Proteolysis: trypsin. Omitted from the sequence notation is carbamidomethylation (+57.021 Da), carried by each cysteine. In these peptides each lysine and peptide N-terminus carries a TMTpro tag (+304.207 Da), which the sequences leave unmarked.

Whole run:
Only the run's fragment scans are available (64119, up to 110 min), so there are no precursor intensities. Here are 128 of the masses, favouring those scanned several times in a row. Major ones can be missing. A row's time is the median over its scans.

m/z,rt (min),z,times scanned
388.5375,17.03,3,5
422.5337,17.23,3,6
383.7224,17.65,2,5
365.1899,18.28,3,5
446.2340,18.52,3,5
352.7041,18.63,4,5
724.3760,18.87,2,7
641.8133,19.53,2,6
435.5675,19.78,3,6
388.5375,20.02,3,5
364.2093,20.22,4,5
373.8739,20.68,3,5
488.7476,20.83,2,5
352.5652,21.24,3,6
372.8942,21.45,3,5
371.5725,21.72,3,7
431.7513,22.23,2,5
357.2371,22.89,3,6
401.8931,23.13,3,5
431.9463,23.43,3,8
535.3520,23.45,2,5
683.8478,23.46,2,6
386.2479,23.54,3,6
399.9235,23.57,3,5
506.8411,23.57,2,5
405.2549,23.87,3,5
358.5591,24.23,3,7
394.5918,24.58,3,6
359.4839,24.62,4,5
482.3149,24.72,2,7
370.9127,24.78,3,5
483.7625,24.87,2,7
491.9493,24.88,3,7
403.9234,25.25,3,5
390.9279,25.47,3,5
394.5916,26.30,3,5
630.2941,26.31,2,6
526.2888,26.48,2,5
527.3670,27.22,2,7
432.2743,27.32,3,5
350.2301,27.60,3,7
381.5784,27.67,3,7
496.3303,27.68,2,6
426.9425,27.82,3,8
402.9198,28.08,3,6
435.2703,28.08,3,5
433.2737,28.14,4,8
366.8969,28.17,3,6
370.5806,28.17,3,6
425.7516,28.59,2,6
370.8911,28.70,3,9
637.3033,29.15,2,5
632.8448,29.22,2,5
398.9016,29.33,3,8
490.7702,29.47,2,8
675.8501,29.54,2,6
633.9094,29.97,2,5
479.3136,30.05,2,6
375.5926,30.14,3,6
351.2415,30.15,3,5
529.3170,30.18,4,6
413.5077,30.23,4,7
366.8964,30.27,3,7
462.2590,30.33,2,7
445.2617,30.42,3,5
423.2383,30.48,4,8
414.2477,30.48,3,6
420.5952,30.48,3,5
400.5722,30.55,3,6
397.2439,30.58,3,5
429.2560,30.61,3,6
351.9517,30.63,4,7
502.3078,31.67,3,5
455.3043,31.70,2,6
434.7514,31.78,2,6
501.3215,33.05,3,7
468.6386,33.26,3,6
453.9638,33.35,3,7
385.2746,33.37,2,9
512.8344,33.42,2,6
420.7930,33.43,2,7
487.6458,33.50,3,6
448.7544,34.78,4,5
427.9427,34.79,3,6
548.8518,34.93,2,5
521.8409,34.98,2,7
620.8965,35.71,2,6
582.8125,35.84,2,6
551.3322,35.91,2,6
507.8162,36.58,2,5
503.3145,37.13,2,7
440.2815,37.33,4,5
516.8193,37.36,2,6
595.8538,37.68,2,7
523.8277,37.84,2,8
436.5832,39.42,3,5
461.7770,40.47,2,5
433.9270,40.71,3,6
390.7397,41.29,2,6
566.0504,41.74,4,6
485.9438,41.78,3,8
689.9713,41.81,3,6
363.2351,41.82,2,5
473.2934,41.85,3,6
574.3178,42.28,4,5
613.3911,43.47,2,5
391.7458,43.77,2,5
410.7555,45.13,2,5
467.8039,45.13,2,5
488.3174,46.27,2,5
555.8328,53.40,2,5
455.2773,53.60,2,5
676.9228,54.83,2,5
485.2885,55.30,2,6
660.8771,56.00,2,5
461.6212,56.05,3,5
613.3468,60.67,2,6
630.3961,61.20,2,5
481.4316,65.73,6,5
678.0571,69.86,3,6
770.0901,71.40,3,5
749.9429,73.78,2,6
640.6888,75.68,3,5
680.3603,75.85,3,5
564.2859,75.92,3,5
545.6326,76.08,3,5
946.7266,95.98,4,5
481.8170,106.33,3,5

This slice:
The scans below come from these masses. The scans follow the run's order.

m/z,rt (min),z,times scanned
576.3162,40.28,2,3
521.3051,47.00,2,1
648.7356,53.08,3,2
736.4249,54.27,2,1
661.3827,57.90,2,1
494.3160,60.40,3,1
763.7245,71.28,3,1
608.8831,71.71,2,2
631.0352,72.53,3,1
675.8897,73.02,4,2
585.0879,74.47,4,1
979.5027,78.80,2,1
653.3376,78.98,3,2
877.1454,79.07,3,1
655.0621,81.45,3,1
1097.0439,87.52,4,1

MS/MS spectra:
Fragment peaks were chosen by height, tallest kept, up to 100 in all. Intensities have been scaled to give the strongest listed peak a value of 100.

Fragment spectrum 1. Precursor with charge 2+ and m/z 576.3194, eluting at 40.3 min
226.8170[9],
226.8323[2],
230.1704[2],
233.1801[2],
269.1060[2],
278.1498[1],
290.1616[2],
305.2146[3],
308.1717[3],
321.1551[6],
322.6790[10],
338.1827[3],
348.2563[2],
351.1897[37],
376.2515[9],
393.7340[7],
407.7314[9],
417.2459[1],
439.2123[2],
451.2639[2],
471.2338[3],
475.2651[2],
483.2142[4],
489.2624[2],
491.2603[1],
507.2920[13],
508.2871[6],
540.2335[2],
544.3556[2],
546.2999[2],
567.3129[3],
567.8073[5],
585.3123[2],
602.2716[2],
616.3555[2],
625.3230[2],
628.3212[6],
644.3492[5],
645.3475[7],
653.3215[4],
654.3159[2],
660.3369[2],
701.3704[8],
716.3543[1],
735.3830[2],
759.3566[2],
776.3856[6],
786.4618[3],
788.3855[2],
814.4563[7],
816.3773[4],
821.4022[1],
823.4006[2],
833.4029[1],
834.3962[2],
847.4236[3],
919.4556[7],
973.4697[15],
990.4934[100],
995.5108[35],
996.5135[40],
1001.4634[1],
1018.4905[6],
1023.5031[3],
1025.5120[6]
Annotation:
338.1827  y2 +YR
451.2639  y3 +L
508.2871  y4 +G
645.3475  y5 +H
776.3856  y6 +M
376.2515  b1 +A
507.2920  b2 +M
644.3492  b3 +H
701.3704  b4 +G
351.1897  b4++
814.4563  b5 +L
407.7314  b5++
489.2624  b6++ +Y
321.1551  y2-NH3
491.2603  y4-NH3
628.3212  y5-NH3
759.3566  y6-NH3
348.2563  a1
616.3555  a3
786.4618  a5
567.3129  prec-H2O++
567.8073  prec-NH3++
308.1717  int. HGL
439.2123  int. MHGL
471.2338  int. HGLY
305.2146  whole tag
Suggested sequence: AMHGLYR, probability 0.99

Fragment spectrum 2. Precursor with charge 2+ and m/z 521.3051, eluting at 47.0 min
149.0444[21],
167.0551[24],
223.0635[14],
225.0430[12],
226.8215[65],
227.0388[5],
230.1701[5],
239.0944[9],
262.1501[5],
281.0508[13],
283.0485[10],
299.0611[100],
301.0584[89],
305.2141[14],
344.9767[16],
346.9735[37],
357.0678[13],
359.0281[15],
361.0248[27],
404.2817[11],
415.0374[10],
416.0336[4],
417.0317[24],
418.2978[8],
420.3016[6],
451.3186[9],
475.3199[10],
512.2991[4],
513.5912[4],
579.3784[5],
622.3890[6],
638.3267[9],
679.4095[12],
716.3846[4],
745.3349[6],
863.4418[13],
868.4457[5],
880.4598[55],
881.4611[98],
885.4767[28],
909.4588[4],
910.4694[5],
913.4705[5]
Annotation:
262.1501  y2 +SR
638.3267  y6
404.2817  b1 +V
475.3199  b2 +A
622.3890  b3 +F
679.4095  b4 +G
512.2991  prec-H2O++
305.2141  whole tag
Suggested sequence: VAFGTSR, probability 0.75

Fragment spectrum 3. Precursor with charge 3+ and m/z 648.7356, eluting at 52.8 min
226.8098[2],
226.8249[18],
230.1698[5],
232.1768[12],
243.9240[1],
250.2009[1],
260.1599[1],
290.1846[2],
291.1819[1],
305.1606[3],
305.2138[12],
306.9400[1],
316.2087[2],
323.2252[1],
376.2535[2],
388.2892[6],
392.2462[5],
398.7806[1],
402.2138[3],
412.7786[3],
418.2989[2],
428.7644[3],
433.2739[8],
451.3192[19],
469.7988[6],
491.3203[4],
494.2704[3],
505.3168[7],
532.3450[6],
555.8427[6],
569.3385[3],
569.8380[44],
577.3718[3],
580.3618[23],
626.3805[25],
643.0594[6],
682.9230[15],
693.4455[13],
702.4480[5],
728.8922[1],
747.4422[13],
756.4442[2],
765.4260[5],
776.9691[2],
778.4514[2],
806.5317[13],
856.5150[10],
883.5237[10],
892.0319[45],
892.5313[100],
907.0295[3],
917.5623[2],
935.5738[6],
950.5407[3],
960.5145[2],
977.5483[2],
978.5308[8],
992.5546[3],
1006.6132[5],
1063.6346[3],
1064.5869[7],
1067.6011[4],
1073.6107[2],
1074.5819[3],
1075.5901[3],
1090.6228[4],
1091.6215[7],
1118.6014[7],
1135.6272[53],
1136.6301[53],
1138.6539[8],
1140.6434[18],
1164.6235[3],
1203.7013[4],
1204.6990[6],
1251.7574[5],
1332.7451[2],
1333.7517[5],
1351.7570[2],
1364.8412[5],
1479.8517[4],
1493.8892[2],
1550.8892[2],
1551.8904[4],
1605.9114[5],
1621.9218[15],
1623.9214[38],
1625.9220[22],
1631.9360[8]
Annotation:
451.3192  y1 +K
580.3618  y2 +E
693.4455  y3 +I
806.5317  y4 +L
935.5738  y5 +E
1006.6132  y6 +A
392.2462  b1 +S
412.7786  b2++ +K
469.7988  b3++ +N
505.3168  b4++ +A
569.8380  b5++ +E
1251.7574  b6 +L
626.3805  b6++
1364.8412  b7 +I
682.9230  b7++
1493.8892  b8 +E
747.4422  b8++
917.5623  y5-H2O
643.0594  prec-NH3+++
305.2138  whole tag
Suggested sequence: SKNAELIEK, probability 0.99

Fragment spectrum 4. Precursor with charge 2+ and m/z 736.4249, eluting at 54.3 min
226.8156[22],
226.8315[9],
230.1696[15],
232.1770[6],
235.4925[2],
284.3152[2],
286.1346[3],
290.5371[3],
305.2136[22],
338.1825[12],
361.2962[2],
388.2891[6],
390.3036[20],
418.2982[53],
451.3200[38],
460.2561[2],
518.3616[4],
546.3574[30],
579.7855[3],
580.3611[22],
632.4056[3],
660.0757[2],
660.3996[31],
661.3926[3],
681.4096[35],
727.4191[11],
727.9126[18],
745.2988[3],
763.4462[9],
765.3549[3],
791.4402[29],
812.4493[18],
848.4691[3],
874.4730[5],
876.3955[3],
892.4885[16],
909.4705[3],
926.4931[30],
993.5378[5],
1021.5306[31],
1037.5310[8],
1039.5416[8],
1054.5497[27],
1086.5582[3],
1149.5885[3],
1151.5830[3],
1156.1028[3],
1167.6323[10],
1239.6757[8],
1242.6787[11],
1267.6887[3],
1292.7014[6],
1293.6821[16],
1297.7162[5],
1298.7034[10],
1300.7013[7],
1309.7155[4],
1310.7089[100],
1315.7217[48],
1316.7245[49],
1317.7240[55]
Annotation:
451.3200  y1 +K
580.3611  y2 +E
681.4096  y3 +T
812.4493  y4 +M
926.4931  y5 +N
1054.5497  y6 +Q
418.2982  b1 +L
546.3574  b2 +Q
660.3996  b3 +N
791.4402  b4 +M
892.4885  b5 +T
1021.5306  b6 +E
909.4705  y5-NH3
1037.5310  y6-NH3
874.4730  b5-H2O
390.3036  a1
518.3616  a2
632.4056  a3
763.4462  a4
993.5378  a6
727.4191  prec-H2O++
727.9126  prec-NH3++
305.2136  whole tag
Suggested sequence: LQNMTEK, probability 0.99

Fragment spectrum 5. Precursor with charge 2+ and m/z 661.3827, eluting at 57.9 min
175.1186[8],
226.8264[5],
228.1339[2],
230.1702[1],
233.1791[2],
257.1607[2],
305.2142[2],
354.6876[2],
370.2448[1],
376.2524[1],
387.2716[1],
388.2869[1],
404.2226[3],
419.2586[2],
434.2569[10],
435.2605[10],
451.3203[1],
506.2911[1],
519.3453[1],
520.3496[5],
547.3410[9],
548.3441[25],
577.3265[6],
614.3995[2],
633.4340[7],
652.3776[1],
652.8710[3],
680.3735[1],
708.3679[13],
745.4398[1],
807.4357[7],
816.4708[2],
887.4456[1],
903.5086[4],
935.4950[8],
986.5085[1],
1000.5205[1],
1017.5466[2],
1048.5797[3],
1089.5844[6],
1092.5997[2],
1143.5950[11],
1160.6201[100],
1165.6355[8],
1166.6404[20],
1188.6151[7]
Annotation:
175.1186  y1 +R
387.2716  y3 +LV
614.3995  y5 +VQ
745.4398  y6 +M
816.4708  y7 +A
903.5086  y8 +S
419.2586  b1 +N
506.2911  b2 +S
577.3265  b3 +A
708.3679  b4 +M
807.4357  b5 +V
935.4950  b6 +Q
1048.5797  b7 +L
257.1607  y2-NH3
370.2448  y3-NH3
680.3735  a4
652.3776  prec-H2O++
652.8710  prec-NH3++
305.2142  whole tag
Suggested sequence: NSAMVQLVR, probability 0.99

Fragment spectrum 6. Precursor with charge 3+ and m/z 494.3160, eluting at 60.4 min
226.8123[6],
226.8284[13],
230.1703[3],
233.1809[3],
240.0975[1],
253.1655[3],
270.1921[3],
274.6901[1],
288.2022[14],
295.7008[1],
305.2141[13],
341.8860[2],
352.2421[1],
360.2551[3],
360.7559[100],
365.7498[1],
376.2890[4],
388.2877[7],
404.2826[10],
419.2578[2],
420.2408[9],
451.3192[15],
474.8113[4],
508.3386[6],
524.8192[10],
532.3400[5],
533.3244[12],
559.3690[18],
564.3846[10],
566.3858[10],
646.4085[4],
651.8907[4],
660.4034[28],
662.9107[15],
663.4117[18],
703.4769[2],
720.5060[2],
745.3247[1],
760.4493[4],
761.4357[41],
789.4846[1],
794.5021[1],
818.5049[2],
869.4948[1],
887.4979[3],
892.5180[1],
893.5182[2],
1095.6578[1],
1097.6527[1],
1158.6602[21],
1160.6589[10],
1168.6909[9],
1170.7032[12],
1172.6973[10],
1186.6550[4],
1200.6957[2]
Annotation:
451.3192  y1 +K
720.5060  y3 +LR
360.7559  y3++
474.8113  y5++ +LD
404.2826  b1 +V
533.3244  b2 +E
646.4085  b3 +L
761.4357  b4 +D
295.7008  y2-NH3++
703.4769  y3-NH3
352.2421  y3-NH3++
818.5049  y4-NH3
376.2890  a1
270.1921  int. LR
305.2141  whole tag
Suggested sequence: VELDLRK, probability 0.85

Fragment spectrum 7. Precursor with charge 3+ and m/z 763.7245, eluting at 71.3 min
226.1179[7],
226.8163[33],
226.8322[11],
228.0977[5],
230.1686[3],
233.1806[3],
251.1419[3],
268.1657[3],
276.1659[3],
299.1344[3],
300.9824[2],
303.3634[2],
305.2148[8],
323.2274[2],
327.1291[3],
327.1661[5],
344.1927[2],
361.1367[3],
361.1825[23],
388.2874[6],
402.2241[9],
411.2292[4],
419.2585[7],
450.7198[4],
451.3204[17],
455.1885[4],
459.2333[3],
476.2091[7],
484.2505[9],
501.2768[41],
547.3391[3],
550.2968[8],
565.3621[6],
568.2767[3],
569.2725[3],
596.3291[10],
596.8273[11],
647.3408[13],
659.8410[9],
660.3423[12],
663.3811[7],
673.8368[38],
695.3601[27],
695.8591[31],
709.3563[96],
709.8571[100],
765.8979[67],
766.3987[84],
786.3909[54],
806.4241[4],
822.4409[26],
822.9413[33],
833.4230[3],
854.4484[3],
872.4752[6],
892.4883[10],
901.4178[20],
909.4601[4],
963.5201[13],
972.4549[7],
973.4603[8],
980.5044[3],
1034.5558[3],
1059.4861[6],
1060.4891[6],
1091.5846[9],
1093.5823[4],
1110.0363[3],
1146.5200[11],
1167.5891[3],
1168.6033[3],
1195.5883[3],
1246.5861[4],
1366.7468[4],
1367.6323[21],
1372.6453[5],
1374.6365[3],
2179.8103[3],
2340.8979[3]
Annotation:
451.3204  y1 +K
565.3621  y2 +N
909.4601  y5 +NDD
980.5044  y6 +A
1093.5823  y7 +L
419.2585  b1 +N
647.3408  b3 +NN
833.4230  b4 +W
1195.5883  b7 +TFN
1167.5891  a7
305.2148  whole tag
Suggested sequence: NNNWTFNLANDDNK selected as M+1, probability 0.85

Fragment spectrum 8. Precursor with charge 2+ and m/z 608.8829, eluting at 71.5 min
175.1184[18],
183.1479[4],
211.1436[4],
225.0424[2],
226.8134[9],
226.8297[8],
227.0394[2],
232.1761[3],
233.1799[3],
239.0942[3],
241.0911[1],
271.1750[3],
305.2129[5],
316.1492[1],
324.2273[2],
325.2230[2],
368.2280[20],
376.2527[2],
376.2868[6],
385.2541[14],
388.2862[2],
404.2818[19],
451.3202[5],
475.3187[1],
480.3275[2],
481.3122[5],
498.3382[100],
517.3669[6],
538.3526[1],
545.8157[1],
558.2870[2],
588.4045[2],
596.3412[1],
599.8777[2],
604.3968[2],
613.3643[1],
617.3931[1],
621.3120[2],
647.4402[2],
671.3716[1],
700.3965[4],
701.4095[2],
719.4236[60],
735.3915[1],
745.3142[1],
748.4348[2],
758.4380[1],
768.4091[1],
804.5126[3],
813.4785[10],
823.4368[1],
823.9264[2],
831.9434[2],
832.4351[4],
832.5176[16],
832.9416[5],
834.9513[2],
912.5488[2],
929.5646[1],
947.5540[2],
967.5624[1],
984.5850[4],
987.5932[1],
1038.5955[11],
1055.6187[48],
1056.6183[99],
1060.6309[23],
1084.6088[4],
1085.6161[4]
Annotation:
175.1184  y1 +R
385.2541  y3 +PL
498.3382  y4 +L
613.3643  y5 +D
700.3965  y6 +S
813.4785  y7 +I
404.2818  b1 +V
517.3669  b2 +I
604.3968  b3 +S
719.4236  b4 +D
929.5646  b6 +LP
271.1750  y2-NH3
368.2280  y3-NH3
480.3275  y4-H2O
481.3122  y4-NH3
596.3412  y5-NH3
701.4095  b4-H2O
376.2868  a1
599.8777  prec-H2O++
183.1479  int. LP-CO
211.1436  int. LP
316.1492  int. ISD
324.2273  int. LPL
305.2129  whole tag
Suggested sequence: VISDLPLR, probability 0.99

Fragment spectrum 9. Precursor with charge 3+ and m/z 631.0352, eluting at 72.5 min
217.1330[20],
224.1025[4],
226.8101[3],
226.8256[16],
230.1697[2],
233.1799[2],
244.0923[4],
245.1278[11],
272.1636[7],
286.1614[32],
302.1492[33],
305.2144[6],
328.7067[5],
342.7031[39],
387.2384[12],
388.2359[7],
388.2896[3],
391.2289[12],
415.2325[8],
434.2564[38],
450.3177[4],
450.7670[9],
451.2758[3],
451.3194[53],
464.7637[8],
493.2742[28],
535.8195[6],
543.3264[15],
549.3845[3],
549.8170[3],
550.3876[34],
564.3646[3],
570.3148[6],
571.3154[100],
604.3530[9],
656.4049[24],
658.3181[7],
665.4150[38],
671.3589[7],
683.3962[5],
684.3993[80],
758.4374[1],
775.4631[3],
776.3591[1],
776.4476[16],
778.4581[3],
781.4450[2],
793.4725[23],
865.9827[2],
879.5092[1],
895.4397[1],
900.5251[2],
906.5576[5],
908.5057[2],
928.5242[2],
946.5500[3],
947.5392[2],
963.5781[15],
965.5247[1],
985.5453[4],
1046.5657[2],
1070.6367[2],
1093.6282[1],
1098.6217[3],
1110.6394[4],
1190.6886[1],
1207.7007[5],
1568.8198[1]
Annotation:
451.3194  y1 +K
550.3876  y2 +V
665.4150  y3 +D
793.4725  y4 +Q
906.5576  y5 +L
963.5781  y6 +G
1110.6394  y7 +F
1207.7007  y8 +P
604.3530  y8++
434.2564  b1 +E
571.3154  b2 +H
286.1614  b2++
684.3993  b3 +L
342.7031  b3++
781.4450  b4 +P
391.2289  b4++
928.5242  b5 +F
464.7637  b5++
985.5453  b6 +G
493.2742  b6++
1098.6217  b7 +L
549.8170  b7++
671.3589  b9++ +QD
775.4631  y4-H2O
776.4476  y4-NH3
388.2359  y4-H2O++
946.5500  y6-NH3
1093.6282  y7-NH3
656.4049  a3
900.5251  a5
1070.6367  a7
217.1330  int. PF-CO
244.0923  int. QD
245.1278  int. PF
302.1492  int. PFG
415.2325  int. LPFG
658.3181  int. PFGLQD
305.2144  whole tag
Suggested sequence: EHLPFGLQDVK, probability 0.99

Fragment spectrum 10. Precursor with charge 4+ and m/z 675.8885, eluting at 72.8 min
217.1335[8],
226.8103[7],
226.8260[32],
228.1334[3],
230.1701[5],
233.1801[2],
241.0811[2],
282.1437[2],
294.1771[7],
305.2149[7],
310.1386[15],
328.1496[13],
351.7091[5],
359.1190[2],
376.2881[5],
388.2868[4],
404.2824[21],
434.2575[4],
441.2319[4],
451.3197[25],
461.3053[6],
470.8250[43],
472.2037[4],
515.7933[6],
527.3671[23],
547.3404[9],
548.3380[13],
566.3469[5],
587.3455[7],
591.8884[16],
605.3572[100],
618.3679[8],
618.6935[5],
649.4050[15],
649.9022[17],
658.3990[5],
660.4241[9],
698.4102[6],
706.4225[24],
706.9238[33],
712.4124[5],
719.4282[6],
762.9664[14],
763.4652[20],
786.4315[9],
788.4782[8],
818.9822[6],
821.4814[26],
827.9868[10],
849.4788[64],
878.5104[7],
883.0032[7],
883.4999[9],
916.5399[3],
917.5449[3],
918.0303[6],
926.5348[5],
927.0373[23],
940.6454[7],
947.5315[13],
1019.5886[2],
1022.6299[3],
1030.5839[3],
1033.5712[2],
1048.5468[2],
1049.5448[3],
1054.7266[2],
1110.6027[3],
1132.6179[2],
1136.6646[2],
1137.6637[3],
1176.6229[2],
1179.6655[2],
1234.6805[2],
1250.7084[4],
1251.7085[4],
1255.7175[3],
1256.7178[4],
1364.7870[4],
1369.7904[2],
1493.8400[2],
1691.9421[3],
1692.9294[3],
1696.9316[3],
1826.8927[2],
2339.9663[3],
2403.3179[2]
Annotation:
451.3197  y1 +K
940.6454  y3 +GK
470.8250  y3++
527.3671  y4++ +I
591.8884  y5++ +E
649.4050  y6++ +D
706.4225  y7++ +N
762.9664  y8++ +L
926.5348  y11++ +PTE
404.2824  b1 +V
461.3053  b2 +G
548.3380  b3 +S
605.3572  b4 +G
849.4788  b6 +PF
1176.6229  b9 +PTE
918.0303  y11-NH3++
587.3455  b4-H2O
376.2881  a1
821.4814  a6
228.1334  int. LN
310.1386  int. PTE-H2O
328.1496  int. PTE
359.1190  int. NDE
441.2319  int. PTEL
472.2037  int. ELND
305.2149  whole tag
649.9022  y6++ isotope
706.9238  y7++ isotope
763.4652  y8++ isotope
Suggested sequence: VGSGPFPTELNDEIGKK, probability 0.99

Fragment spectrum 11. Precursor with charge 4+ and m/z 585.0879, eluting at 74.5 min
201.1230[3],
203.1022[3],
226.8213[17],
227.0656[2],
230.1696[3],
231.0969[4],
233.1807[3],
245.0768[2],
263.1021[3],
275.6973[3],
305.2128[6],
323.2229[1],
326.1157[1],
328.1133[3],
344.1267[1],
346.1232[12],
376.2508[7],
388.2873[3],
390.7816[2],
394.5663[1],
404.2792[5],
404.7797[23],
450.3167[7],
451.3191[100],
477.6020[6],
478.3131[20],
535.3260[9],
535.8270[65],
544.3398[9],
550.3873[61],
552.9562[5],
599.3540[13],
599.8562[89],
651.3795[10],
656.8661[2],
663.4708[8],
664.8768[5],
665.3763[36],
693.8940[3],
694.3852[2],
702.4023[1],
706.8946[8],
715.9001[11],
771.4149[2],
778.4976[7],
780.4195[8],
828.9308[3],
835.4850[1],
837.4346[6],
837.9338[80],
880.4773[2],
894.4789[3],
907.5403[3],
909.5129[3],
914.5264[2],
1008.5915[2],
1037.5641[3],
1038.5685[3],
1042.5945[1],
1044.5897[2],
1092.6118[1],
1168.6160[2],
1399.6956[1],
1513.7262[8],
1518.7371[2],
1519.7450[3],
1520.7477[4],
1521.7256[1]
Annotation:
451.3191  y1 +K
550.3873  y2 +V
275.6973  y2++
663.4708  y3 +L
778.4976  y4 +D
907.5403  y5 +E
1008.5915  y6 +T
376.2508  b1 +A
404.7797  b2++ +K
478.3131  b3++ +F
535.8270  b4++ +D
599.8562  b5++ +Q
665.3763  b6++ +M
715.9001  b7++ +T
780.4195  b8++ +E
837.9338  b9++ +D
894.4789  b10++ +L
656.8661  b6-NH3++
706.8946  b7-H2O++
771.4149  b8-H2O++
828.9308  b9-H2O++
203.1022  int. TE-CO
227.0656  int. ED-H2O
231.0969  int. TE
245.0768  int. ED
263.1021  int. FD
328.1133  int. TED-H2O
346.1232  int. TED
305.2128  whole tag
Suggested sequence: AKFDQMTEDLVK, probability 0.99

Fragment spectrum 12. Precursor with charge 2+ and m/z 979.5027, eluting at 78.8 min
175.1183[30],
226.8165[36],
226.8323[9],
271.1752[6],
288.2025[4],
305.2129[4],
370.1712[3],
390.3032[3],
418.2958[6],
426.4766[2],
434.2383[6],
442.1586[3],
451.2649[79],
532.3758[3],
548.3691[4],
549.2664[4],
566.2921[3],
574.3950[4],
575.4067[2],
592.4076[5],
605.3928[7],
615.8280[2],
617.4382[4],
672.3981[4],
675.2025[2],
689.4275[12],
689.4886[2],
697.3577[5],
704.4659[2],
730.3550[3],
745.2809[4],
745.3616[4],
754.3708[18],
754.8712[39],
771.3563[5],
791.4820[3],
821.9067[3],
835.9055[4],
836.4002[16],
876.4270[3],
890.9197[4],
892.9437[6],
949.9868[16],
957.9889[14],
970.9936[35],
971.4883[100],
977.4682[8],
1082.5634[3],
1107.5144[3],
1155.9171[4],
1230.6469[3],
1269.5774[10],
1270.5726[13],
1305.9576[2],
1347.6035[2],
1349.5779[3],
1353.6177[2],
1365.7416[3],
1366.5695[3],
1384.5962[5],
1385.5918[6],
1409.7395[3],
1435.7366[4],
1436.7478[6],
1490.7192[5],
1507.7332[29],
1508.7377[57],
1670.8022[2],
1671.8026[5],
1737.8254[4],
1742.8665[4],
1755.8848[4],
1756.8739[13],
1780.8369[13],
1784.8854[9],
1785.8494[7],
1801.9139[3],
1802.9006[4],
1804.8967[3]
Annotation:
175.1183  y1 +R
288.2025  y2 +L
451.2649  y3 +Y
566.2921  y4 +D
876.4270  y6 +FY
977.4682  y7 +T
1269.5774  y9 +YE
1384.5962  y10 +D
418.2958  b1 +L
574.3950  b2 +R
689.4275  b3 +D
1082.5634  b6 +YET
1507.7332  b9 +FYD
754.3708  b9++
1670.8022  b10 +Y
835.9055  b10++
271.1752  y2-NH3
434.2383  y3-NH3
549.2664  y4-NH3
1366.5695  y10-H2O
672.3981  b3-NH3
1490.7192  b9-NH3
745.3616  b9-H2O++
390.3032  a1
970.9936  prec-NH3++
442.1586  int. YDY
305.2129  whole tag
1270.5726  y9 isotope
1385.5918  y10 isotope
Suggested sequence: LRDYETFYDYLR, probability 0.99

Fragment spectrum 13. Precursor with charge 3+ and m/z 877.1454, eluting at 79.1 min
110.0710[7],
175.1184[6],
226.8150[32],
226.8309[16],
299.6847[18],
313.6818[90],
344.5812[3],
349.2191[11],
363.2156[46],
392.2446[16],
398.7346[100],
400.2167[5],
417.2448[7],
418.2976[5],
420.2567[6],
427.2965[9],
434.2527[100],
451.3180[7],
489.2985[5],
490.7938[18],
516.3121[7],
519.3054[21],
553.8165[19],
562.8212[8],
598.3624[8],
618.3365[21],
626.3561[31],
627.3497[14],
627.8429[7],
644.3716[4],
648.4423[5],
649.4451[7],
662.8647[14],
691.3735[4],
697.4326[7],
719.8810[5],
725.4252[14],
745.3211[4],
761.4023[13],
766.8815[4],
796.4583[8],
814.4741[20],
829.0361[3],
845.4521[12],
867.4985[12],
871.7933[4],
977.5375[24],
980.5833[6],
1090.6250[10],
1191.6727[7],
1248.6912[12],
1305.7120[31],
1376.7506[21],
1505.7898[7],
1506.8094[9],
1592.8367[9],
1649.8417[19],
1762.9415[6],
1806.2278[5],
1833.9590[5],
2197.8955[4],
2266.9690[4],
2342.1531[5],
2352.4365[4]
Annotation:
175.1184  y1 +R
417.2448  y3 +LE
516.3121  y4 +V
644.3716  y5 +Q
814.4741  y7 +GL
977.5375  y8 +Y
1090.6250  y9 +L
1191.6727  y10 +T
1248.6912  y11 +G
1305.7120  y12 +G
1376.7506  y13 +A
1505.7898  y14 +E
1592.8367  y15 +S
1649.8417  y16 +G
1762.9415  y17 +L
1833.9590  y18 +A
392.2446  b1 +S
489.2985  b2 +P
626.3561  b3 +H
313.6818  b3++
725.4252  b4 +V
363.2156  b4++
796.4583  b5 +A
398.7346  b5++
867.4985  b6 +A
434.2527  b6++
980.5833  b7 +L
490.7938  b7++
519.3054  b8++ +G
562.8212  b9++ +S
662.8647  b11++ +EA
691.3735  b12++ +G
719.8810  b13++ +G
400.2167  y3-NH3
553.8165  b9-H2O++
618.3365  b10-H2O++
761.4023  b14-H2O++
598.3624  a3
697.4326  a4
110.0710  immonium H
Suggested sequence: SPHVAALGSEAGGTLYGLQVLER, probability 0.99

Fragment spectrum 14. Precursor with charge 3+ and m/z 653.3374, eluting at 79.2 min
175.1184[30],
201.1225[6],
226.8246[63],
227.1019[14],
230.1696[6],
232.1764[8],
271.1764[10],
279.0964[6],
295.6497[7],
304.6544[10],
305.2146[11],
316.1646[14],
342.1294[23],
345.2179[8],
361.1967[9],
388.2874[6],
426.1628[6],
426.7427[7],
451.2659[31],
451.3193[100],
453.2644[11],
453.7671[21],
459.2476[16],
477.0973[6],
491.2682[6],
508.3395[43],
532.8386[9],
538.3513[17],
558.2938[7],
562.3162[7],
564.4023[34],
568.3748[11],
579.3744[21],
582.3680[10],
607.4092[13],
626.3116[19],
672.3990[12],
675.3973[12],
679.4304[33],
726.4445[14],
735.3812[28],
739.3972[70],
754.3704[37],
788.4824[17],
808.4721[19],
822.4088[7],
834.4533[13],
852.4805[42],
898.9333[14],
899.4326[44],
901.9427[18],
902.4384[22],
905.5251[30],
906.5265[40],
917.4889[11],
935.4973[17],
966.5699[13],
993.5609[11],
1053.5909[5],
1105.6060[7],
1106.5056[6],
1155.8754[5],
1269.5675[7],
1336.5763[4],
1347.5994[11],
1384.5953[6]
Same neutral mass as scan 12, in a different charge state and at about the same time. The peaks in common include scan 12's b9++, y1, y3, y9 and y10.
Annotation:
175.1184  y1 +R
451.2659  y3 +YL
1106.5056  y8
1269.5675  y9 +Y
1384.5953  y10 +D
345.2179  b3++ +LRD
852.4805  b4 +Y
426.7427  b4++
491.2682  b5++ +E
754.3704  b9++
271.1764  y2-NH3
672.3990  b3-NH3
305.2146  whole tag
Suggested sequence: LRDYETFYDYLR, probability 0.99
Further peaks fit a co-eluting peptide: DLSDVTLGQFAGK [z=3] - y1 451.3193, y2 508.3395, y3 579.3744, y4 726.4445, b4 735.3812, b5 834.4533, b6 935.4973, b8 1105.6060

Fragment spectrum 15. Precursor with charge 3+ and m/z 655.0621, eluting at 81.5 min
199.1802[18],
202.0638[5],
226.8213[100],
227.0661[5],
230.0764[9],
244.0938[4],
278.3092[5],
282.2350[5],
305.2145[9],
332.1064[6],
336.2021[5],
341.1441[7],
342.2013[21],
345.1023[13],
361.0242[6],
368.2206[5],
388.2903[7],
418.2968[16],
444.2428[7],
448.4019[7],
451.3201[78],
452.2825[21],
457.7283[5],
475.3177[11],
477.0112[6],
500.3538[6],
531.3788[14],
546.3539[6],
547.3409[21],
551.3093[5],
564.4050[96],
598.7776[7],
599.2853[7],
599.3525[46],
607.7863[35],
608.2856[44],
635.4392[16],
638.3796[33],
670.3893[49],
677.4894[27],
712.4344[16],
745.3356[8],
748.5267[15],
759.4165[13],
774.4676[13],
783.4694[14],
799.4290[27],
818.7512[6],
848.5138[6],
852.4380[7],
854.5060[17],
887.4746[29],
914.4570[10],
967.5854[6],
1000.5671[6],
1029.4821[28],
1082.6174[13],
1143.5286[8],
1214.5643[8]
Annotation:
451.3201  y1 +K
564.4050  y2 +L
635.4392  y3 +A
748.5267  y4 +L
418.2968  b1 +L
547.3409  b2 +E
759.4165  b4 +PD
887.4746  b5 +Q
1000.5671  b6 +I
341.1441  int. PDQ
305.2145  whole tag
Suggested sequence: LEPDQITNLALK, probability 0.99

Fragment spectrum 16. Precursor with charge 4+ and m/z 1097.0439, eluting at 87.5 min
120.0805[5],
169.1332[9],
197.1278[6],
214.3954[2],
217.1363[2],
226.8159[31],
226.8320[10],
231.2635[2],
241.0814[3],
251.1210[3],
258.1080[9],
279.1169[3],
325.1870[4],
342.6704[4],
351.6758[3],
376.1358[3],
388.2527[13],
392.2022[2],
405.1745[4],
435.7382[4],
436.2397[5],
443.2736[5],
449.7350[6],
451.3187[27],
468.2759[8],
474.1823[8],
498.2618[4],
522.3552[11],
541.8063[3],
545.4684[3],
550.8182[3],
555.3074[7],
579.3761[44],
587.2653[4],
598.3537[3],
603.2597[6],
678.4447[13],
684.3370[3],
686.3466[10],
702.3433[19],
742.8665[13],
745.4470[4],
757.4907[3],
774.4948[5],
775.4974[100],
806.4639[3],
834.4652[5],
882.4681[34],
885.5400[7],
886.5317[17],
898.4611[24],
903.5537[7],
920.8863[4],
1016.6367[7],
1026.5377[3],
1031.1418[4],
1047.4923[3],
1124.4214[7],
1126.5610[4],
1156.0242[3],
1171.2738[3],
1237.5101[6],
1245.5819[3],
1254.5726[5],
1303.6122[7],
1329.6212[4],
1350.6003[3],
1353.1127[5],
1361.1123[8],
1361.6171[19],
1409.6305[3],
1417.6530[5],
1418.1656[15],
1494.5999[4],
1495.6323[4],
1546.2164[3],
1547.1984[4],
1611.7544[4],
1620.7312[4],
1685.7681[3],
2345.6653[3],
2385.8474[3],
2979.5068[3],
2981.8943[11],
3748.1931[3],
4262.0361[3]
Annotation:
451.3187  y1 +K
522.3552  y2 +A
579.3761  y3 +G
678.4447  y4 +V
775.4974  y5 +P
388.2527  y5++
903.5537  y6 +Q
1016.6367  y7 +I
468.2759  b1 +Y
555.3074  b2 +S
702.3433  b3 +M(ox)
898.4611  b5 +PV
1126.5610  b7 +PM
1361.1123  b22++
1417.6530  b23++ +I
1546.2164  b25++ +QE
886.5317  y6-NH3
684.3370  b3-H2O
834.4652  b5-CH4SO
169.1332  int. PV-CO
197.1278  int. PV
251.1210  int. FM-CO
258.1080  int. QE
279.1169  int. FM
325.1870  int. QPV
405.1745  int. QEF
474.1823  int. PMMN
587.2653  int. PMMNI
120.0805  immonium F
1361.6171  b22++ isotope
1418.1656  b23++ isotope
Suggested sequence: YSM(ox)PVPMMNIIN(deam)GGEHADNNVDIQEFMIQPVGAK, probability 0.55 / YSM(ox)PVPMMNIINGGEHADN(deam)NVDIQEFMIQPVGAK, probability 0.10 / YSM(ox)PVPMMNIINGGEHADNN(deam)VDIQEFMIQPVGAK, probability 0.10
The fragments leave the site open.

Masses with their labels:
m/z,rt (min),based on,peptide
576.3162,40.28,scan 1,AMHGLYR
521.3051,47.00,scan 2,VAFGTSR (uncertain)
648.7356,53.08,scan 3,SKNAELIEK
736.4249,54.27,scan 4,LQNMTEK
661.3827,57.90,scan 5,NSAMVQLVR
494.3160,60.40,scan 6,VELDLRK
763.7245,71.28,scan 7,NNNWTFNLANDDNK selected as M+1
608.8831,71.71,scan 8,VISDLPLR
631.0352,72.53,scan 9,EHLPFGLQDVK
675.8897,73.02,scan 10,VGSGPFPTELNDEIGKK
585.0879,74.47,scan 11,AKFDQMTEDLVK
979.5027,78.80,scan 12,LRDYETFYDYLR
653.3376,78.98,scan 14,LRDYETFYDYLR
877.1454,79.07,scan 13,SPHVAALGSEAGGTLYGLQVLER
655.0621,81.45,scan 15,LEPDQITNLALK
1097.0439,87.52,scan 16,YSM(ox)PVPMMNIIN(deam)GGEHADNNVDIQEFMIQPVGAK (uncertain)